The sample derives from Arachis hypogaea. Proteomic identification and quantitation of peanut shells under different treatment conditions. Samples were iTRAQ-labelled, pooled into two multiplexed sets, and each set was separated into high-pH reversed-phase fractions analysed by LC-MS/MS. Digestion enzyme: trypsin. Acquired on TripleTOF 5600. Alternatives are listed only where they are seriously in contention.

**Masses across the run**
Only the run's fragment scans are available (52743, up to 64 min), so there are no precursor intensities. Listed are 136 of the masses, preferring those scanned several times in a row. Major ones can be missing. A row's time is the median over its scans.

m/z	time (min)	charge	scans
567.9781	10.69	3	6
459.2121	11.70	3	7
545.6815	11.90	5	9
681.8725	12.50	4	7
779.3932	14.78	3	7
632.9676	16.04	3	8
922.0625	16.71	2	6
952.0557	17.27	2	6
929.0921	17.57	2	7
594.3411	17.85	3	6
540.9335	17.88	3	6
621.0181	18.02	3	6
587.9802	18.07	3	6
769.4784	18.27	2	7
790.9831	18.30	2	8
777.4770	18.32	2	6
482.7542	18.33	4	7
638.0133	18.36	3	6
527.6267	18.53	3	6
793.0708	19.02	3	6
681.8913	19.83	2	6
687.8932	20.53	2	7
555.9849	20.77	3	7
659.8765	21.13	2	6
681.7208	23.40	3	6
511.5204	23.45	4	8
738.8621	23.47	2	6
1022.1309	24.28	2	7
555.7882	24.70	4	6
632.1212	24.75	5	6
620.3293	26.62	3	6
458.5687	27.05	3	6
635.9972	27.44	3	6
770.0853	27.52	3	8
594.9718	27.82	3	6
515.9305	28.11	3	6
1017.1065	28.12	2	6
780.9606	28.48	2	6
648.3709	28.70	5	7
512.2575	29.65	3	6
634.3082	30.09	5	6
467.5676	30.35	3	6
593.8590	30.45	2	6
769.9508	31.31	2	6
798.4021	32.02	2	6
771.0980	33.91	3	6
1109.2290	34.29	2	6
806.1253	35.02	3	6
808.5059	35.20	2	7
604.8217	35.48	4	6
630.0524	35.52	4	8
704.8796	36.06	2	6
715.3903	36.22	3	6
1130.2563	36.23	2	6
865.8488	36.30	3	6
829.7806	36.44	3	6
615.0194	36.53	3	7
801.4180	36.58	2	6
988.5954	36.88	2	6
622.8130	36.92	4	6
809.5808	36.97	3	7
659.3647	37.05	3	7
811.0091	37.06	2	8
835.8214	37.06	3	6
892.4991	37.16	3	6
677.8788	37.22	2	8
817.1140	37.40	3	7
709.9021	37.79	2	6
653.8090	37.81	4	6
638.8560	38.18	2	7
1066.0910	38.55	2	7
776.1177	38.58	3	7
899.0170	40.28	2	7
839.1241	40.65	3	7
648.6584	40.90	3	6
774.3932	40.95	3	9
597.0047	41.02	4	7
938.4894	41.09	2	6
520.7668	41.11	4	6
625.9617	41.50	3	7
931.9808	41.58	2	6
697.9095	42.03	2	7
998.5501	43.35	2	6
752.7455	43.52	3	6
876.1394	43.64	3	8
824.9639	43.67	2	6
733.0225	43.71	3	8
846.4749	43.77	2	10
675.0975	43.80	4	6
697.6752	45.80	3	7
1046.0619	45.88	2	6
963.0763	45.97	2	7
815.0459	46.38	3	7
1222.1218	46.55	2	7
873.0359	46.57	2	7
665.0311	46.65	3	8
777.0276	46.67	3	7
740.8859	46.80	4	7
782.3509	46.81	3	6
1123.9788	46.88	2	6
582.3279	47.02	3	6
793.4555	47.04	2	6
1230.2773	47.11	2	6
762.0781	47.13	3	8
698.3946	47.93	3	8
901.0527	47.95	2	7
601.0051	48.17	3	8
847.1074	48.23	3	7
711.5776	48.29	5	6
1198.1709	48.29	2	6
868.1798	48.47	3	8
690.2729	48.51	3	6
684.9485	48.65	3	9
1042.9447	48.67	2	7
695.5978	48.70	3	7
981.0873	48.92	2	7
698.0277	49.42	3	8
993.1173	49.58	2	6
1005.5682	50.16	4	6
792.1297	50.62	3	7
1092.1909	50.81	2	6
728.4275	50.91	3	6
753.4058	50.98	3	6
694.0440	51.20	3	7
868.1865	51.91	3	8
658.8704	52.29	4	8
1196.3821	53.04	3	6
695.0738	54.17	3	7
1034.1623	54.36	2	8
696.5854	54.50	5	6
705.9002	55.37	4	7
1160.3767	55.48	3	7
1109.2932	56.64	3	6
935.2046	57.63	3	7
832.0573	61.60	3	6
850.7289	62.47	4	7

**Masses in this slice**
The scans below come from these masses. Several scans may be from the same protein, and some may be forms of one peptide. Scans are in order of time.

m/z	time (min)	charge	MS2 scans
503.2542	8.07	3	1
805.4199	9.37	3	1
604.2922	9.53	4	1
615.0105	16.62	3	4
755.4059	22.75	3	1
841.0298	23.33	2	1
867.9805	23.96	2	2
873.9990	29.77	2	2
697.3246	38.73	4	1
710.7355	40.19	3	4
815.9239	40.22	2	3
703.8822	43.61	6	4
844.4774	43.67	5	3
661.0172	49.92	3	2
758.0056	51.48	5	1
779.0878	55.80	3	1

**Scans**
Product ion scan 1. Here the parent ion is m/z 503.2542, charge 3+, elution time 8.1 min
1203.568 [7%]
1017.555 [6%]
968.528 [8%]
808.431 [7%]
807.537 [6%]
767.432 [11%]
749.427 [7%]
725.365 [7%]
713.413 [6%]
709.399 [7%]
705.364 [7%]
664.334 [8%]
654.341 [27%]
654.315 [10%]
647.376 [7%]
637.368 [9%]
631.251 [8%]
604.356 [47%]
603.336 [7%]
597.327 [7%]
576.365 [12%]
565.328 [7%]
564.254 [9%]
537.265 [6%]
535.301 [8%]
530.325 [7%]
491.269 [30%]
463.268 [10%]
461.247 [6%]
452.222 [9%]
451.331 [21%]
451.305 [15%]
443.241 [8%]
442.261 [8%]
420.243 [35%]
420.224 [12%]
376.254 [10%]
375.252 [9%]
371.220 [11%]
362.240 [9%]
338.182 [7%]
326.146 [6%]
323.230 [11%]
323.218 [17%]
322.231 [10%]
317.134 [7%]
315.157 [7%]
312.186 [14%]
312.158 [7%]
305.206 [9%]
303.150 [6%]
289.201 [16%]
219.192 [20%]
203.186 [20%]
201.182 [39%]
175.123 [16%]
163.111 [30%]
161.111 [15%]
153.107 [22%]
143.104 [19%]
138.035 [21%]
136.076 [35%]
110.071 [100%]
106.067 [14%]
Interpretation: unassigned

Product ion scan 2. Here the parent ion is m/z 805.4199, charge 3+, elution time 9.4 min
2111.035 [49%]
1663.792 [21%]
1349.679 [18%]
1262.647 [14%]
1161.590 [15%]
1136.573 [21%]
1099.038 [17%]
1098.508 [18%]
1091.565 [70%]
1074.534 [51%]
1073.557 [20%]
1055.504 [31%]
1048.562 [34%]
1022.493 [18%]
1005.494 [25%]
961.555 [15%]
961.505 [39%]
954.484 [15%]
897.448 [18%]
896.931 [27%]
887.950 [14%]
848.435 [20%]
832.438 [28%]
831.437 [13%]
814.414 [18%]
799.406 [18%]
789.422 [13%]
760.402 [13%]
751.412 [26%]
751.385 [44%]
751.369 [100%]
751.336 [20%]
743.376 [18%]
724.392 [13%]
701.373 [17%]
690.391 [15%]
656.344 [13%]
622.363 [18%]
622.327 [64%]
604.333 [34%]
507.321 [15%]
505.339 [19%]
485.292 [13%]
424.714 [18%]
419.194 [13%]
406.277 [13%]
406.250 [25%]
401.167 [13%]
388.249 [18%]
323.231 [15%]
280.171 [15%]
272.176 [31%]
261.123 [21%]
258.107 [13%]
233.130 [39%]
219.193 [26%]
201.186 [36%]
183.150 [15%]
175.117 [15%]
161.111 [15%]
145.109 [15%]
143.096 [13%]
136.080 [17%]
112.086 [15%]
Interpretation: [+304.2054]-TTDEPLSSTSPYASSTGRPR 0.99
From: H15 domain-containing protein (Ahy_A03g011320, A0A445DQF1)
Peaks accounted for: 1091.565 y(10); 622.327 b(3); 1074.534 y(10)-NH3; 751.385 b(4); 961.505 b(6); 604.333 b(3)-H2O; 1048.562 b(7); 272.176 y(2); 832.438 y(16)^2+; 896.931 y(17)^2+; 848.435 b(5); 1073.557 y(10)-H2O; 814.414 y(8)-NH3; 799.406 precursor-H2O^3+; 743.376 y(7)-NH3; 175.117 y(1); 112.086 Imm-R-NH3; 887.950 y(17)-H2O^2+; 831.437 y(8); 656.344 y(6)-NH3; 760.402 y(7); 419.194 SPYA internal; 485.292 y(4)

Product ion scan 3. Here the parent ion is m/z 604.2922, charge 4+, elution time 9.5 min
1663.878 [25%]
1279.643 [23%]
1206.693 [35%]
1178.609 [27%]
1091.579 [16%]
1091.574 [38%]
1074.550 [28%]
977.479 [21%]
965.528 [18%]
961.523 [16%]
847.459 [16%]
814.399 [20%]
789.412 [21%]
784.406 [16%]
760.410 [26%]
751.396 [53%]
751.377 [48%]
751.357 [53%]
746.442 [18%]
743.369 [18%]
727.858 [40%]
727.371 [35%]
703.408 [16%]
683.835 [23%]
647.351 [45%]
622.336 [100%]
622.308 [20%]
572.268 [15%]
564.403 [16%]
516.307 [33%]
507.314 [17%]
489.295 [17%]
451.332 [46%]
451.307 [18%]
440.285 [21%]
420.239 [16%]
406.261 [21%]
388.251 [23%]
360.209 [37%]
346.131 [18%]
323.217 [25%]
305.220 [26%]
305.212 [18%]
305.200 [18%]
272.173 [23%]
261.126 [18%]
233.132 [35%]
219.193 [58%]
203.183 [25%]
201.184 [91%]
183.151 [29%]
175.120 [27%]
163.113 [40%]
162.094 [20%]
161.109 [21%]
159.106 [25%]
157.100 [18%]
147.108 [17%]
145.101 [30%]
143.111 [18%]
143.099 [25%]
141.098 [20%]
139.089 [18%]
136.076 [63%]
The same neutral mass as scan 2, at another charge and at about the same time. Shared peaks include scan 2's b(3), b(4), b(6), y(1), y(2), y(7) and y(10).
Interpretation: [+304.2054]-TTDEPLSSTSPYASSTGRPR 0.99
From: H15 domain-containing protein (Ahy_A03g011320, A0A445DQF1)
Peaks accounted for: 622.336 b(3); 136.076 Imm-Y; 751.377 b(4); 1091.574 y(10); 727.371 y(14)^2+; 1074.550 y(10)-NH3; 175.120 y(1); 1178.609 y(11); 760.410 y(7); 1663.878 y(16); 1279.643 y(12); 683.835 y(13)^2+; 272.173 y(2); 406.261 b(1); 977.479 y(9)-NH3; 305.212 tag ion; 743.369 y(7)-NH3; 507.314 b(2); 489.295 b(2)-H2O; 961.523 b(6)

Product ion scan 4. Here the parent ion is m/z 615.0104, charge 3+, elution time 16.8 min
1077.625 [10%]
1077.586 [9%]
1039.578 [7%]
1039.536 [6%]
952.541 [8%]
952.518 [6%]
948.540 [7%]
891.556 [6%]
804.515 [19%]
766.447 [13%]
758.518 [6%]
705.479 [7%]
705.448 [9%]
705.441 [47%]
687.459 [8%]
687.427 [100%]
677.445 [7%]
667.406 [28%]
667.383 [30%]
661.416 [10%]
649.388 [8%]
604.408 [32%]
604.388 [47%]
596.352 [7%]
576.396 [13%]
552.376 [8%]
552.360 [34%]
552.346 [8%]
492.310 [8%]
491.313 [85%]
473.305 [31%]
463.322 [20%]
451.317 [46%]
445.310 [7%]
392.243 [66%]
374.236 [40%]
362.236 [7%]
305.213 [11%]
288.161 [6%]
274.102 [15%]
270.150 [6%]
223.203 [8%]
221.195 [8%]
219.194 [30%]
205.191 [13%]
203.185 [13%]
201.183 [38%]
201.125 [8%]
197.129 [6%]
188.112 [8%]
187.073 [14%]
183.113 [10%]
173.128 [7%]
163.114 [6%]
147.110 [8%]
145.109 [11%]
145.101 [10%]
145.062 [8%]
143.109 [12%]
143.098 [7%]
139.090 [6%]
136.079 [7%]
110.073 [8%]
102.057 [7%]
Interpretation: [+304.2054]-SVLTVSGEVDTK[+304.2054] 0.99
From: Mitochondrial outer membrane protein porin (Ahy_Scaffold1g106999, A0A444WU52)
Peaks accounted for: 687.427 b(4)-H2O; 491.313 b(2); 392.243 b(1); 604.388 b(3); 451.317 y(1); 552.360 y(2); 473.305 b(2)-H2O; 667.383 y(3); 463.322 a(2); 804.515 b(5); 274.102 SGE internal; 187.073 GE internal; 766.447 y(4); 576.396 a(3); 305.213 tag ion; 183.113 TV-H2O internal; 1077.625 b(8); 705.448 b(4); 649.388 y(3)-H2O; 201.125 TV internal; 677.445 a(4); 173.128 TV-CO internal; 1039.578 y(7); 952.518 y(6); 891.556 b(6)

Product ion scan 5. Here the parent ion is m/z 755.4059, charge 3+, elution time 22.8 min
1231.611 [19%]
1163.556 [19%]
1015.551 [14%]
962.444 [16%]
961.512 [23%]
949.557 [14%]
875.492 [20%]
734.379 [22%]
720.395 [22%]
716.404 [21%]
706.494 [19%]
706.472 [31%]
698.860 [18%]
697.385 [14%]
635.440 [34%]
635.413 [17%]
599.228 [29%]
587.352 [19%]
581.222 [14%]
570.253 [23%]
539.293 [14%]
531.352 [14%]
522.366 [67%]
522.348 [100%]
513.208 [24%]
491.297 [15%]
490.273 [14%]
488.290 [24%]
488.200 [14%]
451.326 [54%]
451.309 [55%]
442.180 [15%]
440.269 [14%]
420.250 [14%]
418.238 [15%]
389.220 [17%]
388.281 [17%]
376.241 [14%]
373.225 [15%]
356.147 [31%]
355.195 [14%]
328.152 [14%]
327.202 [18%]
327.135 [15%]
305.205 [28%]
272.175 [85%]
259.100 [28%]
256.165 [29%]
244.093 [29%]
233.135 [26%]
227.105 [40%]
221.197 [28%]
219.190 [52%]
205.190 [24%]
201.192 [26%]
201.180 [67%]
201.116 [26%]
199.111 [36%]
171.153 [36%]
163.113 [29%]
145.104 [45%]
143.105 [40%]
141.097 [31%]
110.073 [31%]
Interpretation: VVGAFLESGTPEENQAIAK[+304.2054] 0.99
From: monodehydroascorbate reductase (NADH) (Ahy_A02g005596, A0A445E7N6)
Peaks accounted for: 522.348 y(2); 451.326 y(1); 635.440 y(3); 706.472 y(4); 256.165 b(3); 961.512 b(10); 716.404 b(7); 587.352 b(6); 327.202 b(4)

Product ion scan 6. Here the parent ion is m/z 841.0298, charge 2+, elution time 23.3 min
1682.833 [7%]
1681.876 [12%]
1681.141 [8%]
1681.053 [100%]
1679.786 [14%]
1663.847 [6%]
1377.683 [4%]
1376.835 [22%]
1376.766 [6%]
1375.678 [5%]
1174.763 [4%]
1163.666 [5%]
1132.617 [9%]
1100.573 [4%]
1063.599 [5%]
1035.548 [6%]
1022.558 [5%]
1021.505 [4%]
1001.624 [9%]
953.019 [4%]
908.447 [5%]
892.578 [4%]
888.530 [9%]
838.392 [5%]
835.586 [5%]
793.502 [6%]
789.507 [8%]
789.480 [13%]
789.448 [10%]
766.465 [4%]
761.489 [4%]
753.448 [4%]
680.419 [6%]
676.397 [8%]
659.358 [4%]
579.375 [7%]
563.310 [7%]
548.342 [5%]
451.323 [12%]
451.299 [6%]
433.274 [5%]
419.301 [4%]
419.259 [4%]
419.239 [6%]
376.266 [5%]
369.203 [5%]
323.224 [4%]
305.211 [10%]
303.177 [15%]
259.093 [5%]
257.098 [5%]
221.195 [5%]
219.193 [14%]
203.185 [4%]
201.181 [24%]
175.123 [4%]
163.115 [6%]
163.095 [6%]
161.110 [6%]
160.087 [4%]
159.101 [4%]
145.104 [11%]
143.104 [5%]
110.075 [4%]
Interpretation: [+304.2054]-NSGLLVLTAGK[+304.2054] 0.99
From: acetylornithine transaminase (Ahy_B09g095321, A0A444XDG6)
Peaks accounted for: 1681.053 precursor; 789.480 b(5); 451.323 y(1); 305.211 tag ion; 888.530 b(6); 1001.624 b(7); 676.397 b(4); 563.310 b(3); 579.375 y(3); 793.502 y(5); 680.419 y(4); 419.259 b(1); 659.358 b(4)-NH3; 761.489 a(5); 892.578 y(6)

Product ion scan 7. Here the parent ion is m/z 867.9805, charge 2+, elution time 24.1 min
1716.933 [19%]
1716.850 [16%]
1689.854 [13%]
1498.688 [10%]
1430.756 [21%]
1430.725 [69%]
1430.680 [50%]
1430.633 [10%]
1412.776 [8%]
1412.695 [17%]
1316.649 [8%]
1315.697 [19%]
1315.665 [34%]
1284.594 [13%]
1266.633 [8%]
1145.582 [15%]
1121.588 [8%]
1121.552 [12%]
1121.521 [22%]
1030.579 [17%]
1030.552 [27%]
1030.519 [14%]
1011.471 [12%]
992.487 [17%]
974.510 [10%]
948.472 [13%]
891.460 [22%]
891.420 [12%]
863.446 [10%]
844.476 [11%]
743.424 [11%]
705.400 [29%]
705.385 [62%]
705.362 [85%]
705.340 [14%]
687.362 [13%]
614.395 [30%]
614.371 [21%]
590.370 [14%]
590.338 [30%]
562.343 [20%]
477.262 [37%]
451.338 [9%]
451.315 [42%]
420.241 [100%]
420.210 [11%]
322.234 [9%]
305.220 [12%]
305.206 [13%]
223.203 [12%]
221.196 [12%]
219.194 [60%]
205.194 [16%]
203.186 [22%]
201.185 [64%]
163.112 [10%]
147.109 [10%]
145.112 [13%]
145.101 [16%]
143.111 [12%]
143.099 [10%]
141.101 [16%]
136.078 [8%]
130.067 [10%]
Interpretation: [+304.2054]-DGIDWTEYK[+304.2054] 0.99
From: a variant or close relative of Ferredoxin--NADP reductase, chloroplastic (Ahy_A01g003976, A0A445EUV7)
Peaks accounted for: 420.241 b(1); 705.362 b(4); 451.315 y(1); 477.262 b(2); 590.338 b(3); 1030.552 y(5); 891.460 b(5); 614.371 y(2); 562.343 a(3); 1315.697 y(8); 992.487 b(6); 1145.582 y(6); 1284.594 b(8); 687.362 b(4)-H2O; 1121.552 b(7); 743.424 y(3); 844.476 y(4); 136.078 Imm-Y

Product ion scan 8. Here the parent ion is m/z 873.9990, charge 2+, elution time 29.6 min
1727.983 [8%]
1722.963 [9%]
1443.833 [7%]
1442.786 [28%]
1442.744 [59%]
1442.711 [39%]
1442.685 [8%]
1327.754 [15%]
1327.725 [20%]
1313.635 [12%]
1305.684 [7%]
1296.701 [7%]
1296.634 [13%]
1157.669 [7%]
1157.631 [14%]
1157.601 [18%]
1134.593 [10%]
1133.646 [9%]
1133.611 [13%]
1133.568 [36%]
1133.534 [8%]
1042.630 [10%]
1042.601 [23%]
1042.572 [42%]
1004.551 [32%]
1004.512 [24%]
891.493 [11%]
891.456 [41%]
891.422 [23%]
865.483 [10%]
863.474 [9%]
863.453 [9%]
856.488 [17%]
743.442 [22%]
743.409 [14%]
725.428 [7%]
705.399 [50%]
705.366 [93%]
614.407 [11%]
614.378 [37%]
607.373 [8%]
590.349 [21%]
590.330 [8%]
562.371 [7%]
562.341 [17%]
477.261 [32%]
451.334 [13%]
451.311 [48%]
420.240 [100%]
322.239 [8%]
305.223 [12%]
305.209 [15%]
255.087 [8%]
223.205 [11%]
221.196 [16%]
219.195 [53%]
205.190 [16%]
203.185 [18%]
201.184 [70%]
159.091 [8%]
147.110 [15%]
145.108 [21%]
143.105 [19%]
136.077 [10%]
Interpretation: [+304.2054]-DGIDWIEYK[+304.2054] 0.99
From: Ferredoxin--NADP reductase, chloroplastic (Ahy_A01g003976, A0A445EUV7)
Peaks accounted for: 420.240 b(1); 705.366 b(4); 451.311 y(1); 891.456 b(5); 614.378 y(2); 1133.568 b(7); 1004.551 b(6); 477.261 b(2); 1042.601 y(5); 590.349 b(3); 1327.725 y(8); 1157.601 y(6); 562.341 a(3); 1296.634 b(8); 136.077 Imm-Y; 865.483 precursor-NH3^2+; 863.453 a(5); 159.091 Imm-W

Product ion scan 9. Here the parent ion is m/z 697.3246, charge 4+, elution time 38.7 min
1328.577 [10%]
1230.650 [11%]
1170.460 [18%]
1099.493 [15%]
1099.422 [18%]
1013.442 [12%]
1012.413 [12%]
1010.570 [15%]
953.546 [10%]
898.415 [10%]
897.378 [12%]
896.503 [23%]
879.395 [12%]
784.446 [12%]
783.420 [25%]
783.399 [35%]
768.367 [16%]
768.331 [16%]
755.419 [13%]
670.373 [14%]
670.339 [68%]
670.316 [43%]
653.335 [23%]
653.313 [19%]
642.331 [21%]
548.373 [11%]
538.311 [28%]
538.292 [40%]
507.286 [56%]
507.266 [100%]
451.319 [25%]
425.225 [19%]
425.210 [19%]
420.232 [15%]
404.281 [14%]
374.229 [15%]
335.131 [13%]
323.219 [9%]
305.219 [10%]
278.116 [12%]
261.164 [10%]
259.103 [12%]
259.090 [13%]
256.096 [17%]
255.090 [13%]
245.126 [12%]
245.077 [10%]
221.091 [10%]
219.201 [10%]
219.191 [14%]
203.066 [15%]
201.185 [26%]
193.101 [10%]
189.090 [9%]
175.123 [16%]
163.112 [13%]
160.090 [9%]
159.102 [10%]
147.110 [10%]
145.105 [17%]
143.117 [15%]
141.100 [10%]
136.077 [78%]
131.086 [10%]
Interpretation: [+304.2054]-SDYLLGGYGIDSAASDEDDLYSR 0.99
From: 26S proteasome regulatory subunit 6B homolog (Ahy_A01g003134, A0A445ESM3)
Peaks accounted for: 507.266 b(2); 136.077 Imm-Y; 670.339 b(3); 538.292 y(4); 783.420 b(4); 653.335 y(5); 896.503 b(5); 642.331 a(3); 425.210 y(3); 768.367 y(6); 879.395 y(7)-H2O; 1012.413 y(8); 897.378 y(7); 278.116 GGY internal; 245.126 y(2)-NH3; 1230.650 b(9); 1328.577 y(12)

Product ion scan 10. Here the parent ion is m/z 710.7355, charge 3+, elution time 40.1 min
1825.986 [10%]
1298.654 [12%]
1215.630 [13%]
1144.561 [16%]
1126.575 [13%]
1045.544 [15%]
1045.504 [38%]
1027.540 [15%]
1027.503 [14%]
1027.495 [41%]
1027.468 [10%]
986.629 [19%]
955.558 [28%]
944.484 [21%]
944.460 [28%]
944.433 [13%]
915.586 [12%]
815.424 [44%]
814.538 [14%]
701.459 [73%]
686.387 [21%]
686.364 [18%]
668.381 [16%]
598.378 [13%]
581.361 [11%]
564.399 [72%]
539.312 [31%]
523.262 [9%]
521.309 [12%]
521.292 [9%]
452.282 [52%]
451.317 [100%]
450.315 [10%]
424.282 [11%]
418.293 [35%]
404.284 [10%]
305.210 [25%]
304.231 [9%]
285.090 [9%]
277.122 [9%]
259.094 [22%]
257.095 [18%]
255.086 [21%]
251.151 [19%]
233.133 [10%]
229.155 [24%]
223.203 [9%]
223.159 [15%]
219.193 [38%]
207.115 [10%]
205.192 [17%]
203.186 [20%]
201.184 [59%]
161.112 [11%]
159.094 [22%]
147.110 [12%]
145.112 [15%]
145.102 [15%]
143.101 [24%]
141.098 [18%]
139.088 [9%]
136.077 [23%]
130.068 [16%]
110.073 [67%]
Interpretation: [+304.2054]-FSFEETVATLHLK[+304.2054] 0.99
From: Water stress and hypersensitive response domain-containing protein (Ahy_A07g031510, A0A445C427)
Peaks accounted for: 451.317 y(1); 701.459 y(3); 564.399 y(2); 110.073 Imm-H; 452.282 b(1); 815.424 b(4); 1045.504 b(6); 539.312 b(2); 944.460 b(5); 305.210 tag ion; 259.094 EE internal; 686.387 b(3); 251.151 LH internal; 986.629 y(6); 668.381 b(3)-H2O; 1144.561 b(7); 814.538 y(4); 1027.503 b(6)-H2O; 1215.630 b(8); 1126.575 b(7)-H2O; 1298.654 b(9)-H2O; 915.586 y(5); 521.309 b(2)-H2O; 424.282 a(1)

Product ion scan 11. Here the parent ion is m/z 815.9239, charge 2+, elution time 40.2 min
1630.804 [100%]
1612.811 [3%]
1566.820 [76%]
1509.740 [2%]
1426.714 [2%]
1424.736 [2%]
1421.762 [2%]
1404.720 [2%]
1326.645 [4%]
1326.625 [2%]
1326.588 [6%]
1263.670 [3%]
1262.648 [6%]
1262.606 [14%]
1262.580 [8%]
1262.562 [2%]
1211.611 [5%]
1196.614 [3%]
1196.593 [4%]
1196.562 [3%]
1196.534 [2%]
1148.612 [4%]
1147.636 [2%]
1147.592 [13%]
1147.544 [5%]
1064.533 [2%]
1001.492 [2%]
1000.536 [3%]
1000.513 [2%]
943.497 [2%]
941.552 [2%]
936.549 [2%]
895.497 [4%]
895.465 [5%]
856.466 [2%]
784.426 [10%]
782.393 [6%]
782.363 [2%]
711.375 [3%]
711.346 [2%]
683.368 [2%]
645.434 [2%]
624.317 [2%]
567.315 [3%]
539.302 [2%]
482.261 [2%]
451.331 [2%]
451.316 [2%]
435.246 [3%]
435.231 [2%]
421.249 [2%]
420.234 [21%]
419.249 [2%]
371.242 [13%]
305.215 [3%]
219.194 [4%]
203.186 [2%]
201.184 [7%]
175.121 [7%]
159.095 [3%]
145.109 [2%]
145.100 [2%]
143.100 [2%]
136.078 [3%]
Interpretation: [+304.2054]-DFGSALWDM[+15.9949]IR 0.90
From: Water stress and hypersensitive response domain-containing protein (Ahy_A07g031510, A0A445C427)
Peaks accounted for: 420.234 b(1); 371.242 y(3)-CH4SO; 175.121 y(1); 782.393 b(5); 1211.611 y(10); 1196.593 b(8); 895.497 b(6); 159.095 Imm-W; 567.315 b(2); 305.215 tag ion; 1000.536 y(9)-CH4SO; 711.375 b(4); 435.231 y(3); 1064.533 y(9); 624.317 b(3)

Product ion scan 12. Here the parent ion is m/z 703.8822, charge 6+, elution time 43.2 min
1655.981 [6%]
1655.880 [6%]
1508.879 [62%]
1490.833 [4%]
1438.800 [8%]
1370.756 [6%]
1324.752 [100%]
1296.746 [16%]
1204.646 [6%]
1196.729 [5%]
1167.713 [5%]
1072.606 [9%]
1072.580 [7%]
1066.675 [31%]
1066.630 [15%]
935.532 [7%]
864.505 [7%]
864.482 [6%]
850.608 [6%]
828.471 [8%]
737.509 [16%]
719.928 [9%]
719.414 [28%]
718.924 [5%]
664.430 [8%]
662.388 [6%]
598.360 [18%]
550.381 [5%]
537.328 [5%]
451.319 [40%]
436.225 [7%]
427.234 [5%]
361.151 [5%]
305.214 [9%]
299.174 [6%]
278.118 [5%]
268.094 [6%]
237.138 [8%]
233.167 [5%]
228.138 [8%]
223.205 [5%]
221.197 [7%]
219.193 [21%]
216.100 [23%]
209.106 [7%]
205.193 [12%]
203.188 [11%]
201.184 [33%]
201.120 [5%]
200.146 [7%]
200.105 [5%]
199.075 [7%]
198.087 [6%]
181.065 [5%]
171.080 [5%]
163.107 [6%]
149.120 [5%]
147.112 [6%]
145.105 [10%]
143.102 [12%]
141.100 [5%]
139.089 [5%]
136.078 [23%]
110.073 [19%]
Interpretation: [+304.2054]-K[+304.2054]LTDEEIAFISQSATNYTNLAQVHAAENVK[+304.2054] 0.99
From: Gamma carbonic anhydrase 1 (Ahy_B06g086132, A0A444YWV3)
Peaks accounted for: 1324.752 b(6); 1508.879 b(8); 451.319 y(1); 1066.675 b(4); 719.414 b(7)^2+; 136.078 Imm-Y; 110.073 Imm-H; 598.360 b(5)^2+; 737.509 b(1); 1072.606 y(7); 305.214 tag ion; 828.471 b(9)^2+; 664.430 y(3); 935.532 y(6); 864.505 y(5); 850.608 b(2); 1370.756 y(10); 550.381 y(2)

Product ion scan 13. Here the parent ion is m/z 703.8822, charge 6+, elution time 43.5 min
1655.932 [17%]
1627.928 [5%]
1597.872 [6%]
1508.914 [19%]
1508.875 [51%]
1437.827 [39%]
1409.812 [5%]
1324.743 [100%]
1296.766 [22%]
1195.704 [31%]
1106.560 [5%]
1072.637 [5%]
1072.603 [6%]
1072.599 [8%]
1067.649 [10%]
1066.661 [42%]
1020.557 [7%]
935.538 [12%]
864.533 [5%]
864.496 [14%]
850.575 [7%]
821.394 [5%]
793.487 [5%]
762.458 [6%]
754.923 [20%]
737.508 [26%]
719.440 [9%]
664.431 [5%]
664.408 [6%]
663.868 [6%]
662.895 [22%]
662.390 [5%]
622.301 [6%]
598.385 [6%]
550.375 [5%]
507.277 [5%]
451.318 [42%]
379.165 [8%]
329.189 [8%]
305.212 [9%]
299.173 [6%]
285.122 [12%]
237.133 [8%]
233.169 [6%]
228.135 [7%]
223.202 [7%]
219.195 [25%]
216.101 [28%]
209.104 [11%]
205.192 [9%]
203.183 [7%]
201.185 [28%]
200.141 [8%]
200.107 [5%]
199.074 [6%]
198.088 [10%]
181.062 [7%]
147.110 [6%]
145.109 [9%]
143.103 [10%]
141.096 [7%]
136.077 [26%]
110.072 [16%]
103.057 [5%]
Same precursor as scan 12 and at about the same time. Recurring here: that scan's b(6), b(8), y(1), y(2), y(3), y(5), y(6) and y(7).
Interpretation: [+304.2054]-K[+304.2054]LTDEEIAFISQSATNYTNLAQVHAAENVK[+304.2054] 0.90
From: Gamma carbonic anhydrase 1 (Ahy_B06g086132, A0A444YWV3)
Peaks accounted for: 1324.743 b(6); 1508.875 b(8); 1066.661 b(4); 451.318 y(1); 1437.827 b(7); 1195.704 b(5); 136.077 Imm-Y; 737.508 b(1); 662.895 b(6)^2+; 754.923 b(8)^2+; 1655.932 b(9); 110.072 Imm-H; 864.496 y(5); 935.538 y(6); 305.212 tag ion; 237.133 VH internal; 850.575 b(2); 228.135 NL internal; 1597.872 y(12); 1072.603 y(7); 664.431 y(3); 1627.928 a(9); 550.375 y(2); 793.487 y(4)

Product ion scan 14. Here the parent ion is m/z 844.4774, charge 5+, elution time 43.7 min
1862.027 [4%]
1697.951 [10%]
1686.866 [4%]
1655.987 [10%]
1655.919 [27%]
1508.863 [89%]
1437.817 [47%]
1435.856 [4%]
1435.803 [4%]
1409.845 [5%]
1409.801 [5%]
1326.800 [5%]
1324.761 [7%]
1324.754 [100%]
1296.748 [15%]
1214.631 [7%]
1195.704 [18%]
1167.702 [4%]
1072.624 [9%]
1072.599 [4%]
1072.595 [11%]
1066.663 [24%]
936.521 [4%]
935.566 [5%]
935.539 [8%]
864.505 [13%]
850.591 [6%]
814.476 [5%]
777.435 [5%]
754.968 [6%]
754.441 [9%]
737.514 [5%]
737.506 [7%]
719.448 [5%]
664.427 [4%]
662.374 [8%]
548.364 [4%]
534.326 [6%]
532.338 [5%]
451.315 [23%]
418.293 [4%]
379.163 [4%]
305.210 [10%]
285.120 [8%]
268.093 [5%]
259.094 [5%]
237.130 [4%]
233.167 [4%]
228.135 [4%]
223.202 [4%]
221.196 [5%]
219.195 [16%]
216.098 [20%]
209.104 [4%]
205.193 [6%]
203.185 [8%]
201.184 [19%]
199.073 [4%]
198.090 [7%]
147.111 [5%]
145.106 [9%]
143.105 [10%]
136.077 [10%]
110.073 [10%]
The same neutral mass as scan 12, in a different charge state and at about the same time. Recurring here: that scan's b(4), b(6), b(8), y(1), y(3), y(5), y(6) and y(7).
Interpretation: [+304.2054]-K[+304.2054]LTDEEIAFISQSATNYTNLAQVHAAENVK[+304.2054] 0.90
From: Gamma carbonic anhydrase 1 (Ahy_B06g086132, A0A444YWV3)
Peaks accounted for: 1324.754 b(6); 1508.863 b(8); 1437.817 b(7); 1655.919 b(9); 1066.663 b(4); 451.315 y(1); 216.098 SQ internal; 1195.704 b(5); 1296.748 a(6); 864.505 y(5); 110.073 Imm-H; 136.077 Imm-Y; 305.210 tag ion; 935.539 y(6); 850.591 b(2); 737.514 b(1); 1409.845 a(7); 1072.599 y(7); 664.427 y(3)

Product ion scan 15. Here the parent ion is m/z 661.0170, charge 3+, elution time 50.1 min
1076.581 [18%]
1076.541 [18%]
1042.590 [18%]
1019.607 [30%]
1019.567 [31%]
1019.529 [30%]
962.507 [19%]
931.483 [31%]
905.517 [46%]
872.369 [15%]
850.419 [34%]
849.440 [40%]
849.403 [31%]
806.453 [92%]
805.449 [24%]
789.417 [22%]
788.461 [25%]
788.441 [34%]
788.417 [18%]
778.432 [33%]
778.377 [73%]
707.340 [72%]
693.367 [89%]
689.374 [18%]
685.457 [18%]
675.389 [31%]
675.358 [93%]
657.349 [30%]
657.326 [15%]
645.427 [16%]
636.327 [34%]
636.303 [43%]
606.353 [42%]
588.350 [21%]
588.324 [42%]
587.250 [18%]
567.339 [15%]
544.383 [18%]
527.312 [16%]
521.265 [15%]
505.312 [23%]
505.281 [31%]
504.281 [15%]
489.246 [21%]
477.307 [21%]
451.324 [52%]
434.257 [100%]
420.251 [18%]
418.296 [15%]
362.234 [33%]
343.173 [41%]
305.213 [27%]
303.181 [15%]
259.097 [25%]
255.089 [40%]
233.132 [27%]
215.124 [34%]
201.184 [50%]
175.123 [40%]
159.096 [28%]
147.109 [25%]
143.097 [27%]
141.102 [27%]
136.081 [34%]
Interpretation: [+304.2054]-EATSIVNLAAAFENAR 0.99
From: Serine aminopeptidase S33 domain-containing protein (Ahy_B01g054972, A0A445AUQ1)
Peaks accounted for: 434.257 b(1); 675.358 b(4)-H2O; 806.453 b(5); 693.367 b(4); 778.377 y(7); 707.340 y(6); 905.517 b(6); 636.303 y(5); 588.324 b(3)-H2O; 343.173 y(3)-NH3; 636.327 y(12)-NH3^2+; 788.441 b(5)-H2O; 1019.567 b(7); 505.281 b(2); 849.403 y(8); 305.213 tag ion; 489.246 y(4); 962.507 y(9); 1076.541 y(10)

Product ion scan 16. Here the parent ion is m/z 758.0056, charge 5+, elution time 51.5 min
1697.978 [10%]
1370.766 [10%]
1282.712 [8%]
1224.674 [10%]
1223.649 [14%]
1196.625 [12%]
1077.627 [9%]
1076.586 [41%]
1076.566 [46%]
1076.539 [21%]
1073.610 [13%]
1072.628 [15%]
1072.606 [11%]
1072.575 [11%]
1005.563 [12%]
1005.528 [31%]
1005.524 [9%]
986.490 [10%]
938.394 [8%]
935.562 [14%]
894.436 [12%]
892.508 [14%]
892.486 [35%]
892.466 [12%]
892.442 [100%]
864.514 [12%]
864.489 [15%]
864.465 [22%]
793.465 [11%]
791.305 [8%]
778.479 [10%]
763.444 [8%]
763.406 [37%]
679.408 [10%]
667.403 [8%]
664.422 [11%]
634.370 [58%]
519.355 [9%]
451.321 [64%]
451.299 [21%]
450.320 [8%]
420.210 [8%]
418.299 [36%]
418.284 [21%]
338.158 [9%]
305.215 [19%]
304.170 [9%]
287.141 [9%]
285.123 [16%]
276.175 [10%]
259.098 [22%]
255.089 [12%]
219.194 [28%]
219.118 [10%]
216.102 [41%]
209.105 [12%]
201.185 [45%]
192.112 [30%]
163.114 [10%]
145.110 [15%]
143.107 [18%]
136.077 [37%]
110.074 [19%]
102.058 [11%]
Against scan 12, the neutral mass is about 432.26 Da lighter. Recurring here: that scan's y(1), y(3), y(5), y(7) and y(10).
Interpretation: [+304.2054]-LTDEEIAFISQSATNYTNLAQVHAAENVK[+304.2054] 0.99
From: Gamma carbonic anhydrase 1 (Ahy_B06g086132, A0A444YWV3)
Peaks accounted for: 451.321 y(1); 634.370 b(3); 1076.586 b(7); 763.406 b(4); 136.077 Imm-Y; 418.299 b(1); 1005.528 b(6); 864.465 a(5); 305.215 tag ion; 1223.649 b(8); 935.562 y(6); 1073.610 y(7) iso1; 864.514 y(5); 892.466 b(5); 664.422 y(3); 793.465 y(4); 1072.606 y(7); 1370.766 y(10); 1282.712 y(9)-NH3

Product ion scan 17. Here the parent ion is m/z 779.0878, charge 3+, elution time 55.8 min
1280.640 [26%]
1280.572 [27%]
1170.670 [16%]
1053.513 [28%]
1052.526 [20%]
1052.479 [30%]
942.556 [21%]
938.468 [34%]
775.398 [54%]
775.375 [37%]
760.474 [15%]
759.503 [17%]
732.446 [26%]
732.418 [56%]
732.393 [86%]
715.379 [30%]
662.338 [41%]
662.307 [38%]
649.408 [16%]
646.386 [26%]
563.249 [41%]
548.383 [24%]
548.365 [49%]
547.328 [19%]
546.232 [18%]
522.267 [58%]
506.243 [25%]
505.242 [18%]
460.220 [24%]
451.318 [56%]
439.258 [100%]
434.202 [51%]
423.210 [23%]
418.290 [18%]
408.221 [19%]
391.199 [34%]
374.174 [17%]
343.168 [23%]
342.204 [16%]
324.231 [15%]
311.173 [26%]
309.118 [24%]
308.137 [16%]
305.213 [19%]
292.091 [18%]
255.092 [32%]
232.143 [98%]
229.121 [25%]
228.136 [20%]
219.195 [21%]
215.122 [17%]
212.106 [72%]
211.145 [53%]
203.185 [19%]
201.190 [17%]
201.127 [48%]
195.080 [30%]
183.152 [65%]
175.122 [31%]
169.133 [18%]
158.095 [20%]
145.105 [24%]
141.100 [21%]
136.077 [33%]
Interpretation: NPNPVPIPLIDINYLVESDGR 0.99
From: Water stress and hypersensitive response domain-containing protein (Ahy_A07g031510, A0A445C427)
Peaks accounted for: 439.258 PLID internal; 232.143 y(2); 732.393 b(7); 212.106 b(2); 522.267 b(5); 775.398 y(7); 434.202 y(4); 563.249 y(5); 662.307 y(6); 938.468 y(8); 136.077 Imm-Y; 175.122 y(1); 715.379 b(7)-NH3; 195.080 b(2)-NH3; 1280.640 y(11); 311.173 NPV internal; 309.118 b(3)-NH3; 423.210 b(4); 942.556 b(9); 158.095 y(1)-NH3; 1052.526 y(9); 546.232 y(5)-NH3; 505.242 b(5)-NH3; 1170.670 b(11); 342.204 LID internal; 308.137 b(3)-H2O; 324.231 IPL internal

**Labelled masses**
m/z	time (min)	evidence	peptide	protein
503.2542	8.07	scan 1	not assigned	-
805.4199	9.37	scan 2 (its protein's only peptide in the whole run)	[+304.2054]-TTDEPLSSTSPYASSTGRPR	H15 domain-containing protein (A0A445DQF1) (rests on one peptide)
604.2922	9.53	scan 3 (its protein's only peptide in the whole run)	[+304.2054]-TTDEPLSSTSPYASSTGRPR	H15 domain-containing protein (A0A445DQF1) (rests on one peptide)
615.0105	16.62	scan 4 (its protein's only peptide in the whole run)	[+304.2054]-SVLTVSGEVDTK[+304.2054]	Mitochondrial outer membrane protein porin (A0A444WU52) (rests on one peptide)
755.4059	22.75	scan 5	VVGAFLESGTPEENQAIAK[+304.2054]	monodehydroascorbate reductase (NADH) (A0A445E7N6)
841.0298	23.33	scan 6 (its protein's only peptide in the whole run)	[+304.2054]-NSGLLVLTAGK[+304.2054]	acetylornithine transaminase (A0A444XDG6) (rests on one peptide)
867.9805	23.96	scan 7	[+304.2054]-DGIDWTEYK[+304.2054]	a variant or close relative of Ferredoxin--NADP reductase, chloroplastic (A0A445EUV7)
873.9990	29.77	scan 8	[+304.2054]-DGIDWIEYK[+304.2054]	Ferredoxin--NADP reductase, chloroplastic (A0A445EUV7)
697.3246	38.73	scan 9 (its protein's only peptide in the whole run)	[+304.2054]-SDYLLGGYGIDSAASDEDDLYSR	26S proteasome regulatory subunit 6B homolog (A0A445ESM3) (rests on one peptide)
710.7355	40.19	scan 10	[+304.2054]-FSFEETVATLHLK[+304.2054]	Water stress and hypersensitive response domain-containing protein (A0A445C427)
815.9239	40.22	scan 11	[+304.2054]-DFGSALWDM[+15.9949]IR	Water stress and hypersensitive response domain-containing protein (A0A445C427)
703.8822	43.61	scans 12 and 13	[+304.2054]-K[+304.2054]LTDEEIAFISQSATNYTNLAQVHAAENVK[+304.2054]	Gamma carbonic anhydrase 1 (A0A444YWV3)
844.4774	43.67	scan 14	[+304.2054]-K[+304.2054]LTDEEIAFISQSATNYTNLAQVHAAENVK[+304.2054]	Gamma carbonic anhydrase 1 (A0A444YWV3)
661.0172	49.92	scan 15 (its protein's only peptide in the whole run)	[+304.2054]-EATSIVNLAAAFENAR	Serine aminopeptidase S33 domain-containing protein (A0A445AUQ1) (rests on one peptide)
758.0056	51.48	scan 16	[+304.2054]-LTDEEIAFISQSATNYTNLAQVHAAENVK[+304.2054]	Gamma carbonic anhydrase 1 (A0A444YWV3)
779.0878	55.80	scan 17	NPNPVPIPLIDINYLVESDGR	Water stress and hypersensitive response domain-containing protein (A0A445C427)

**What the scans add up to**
- Scans 7 and 8: 2 peptides of Ferredoxin--NADP reductase, chloroplastic (Ahy_A01g003976, A0A445EUV7) or of its close relatives.
- Scans 10, 11 and 17: 3 peptides of Water stress and hypersensitive response domain-containing protein (Ahy_A07g031510, A0A445C427). These scans cover residues 83-103, 194-206 and 260-270 of its 324 residues.
- Scans 12, 13, 14 and 16: 2 peptides of Gamma carbonic anhydrase 1 (Ahy_B06g086132, A0A444YWV3). These scans cover residues 191-220 of its 273 residues.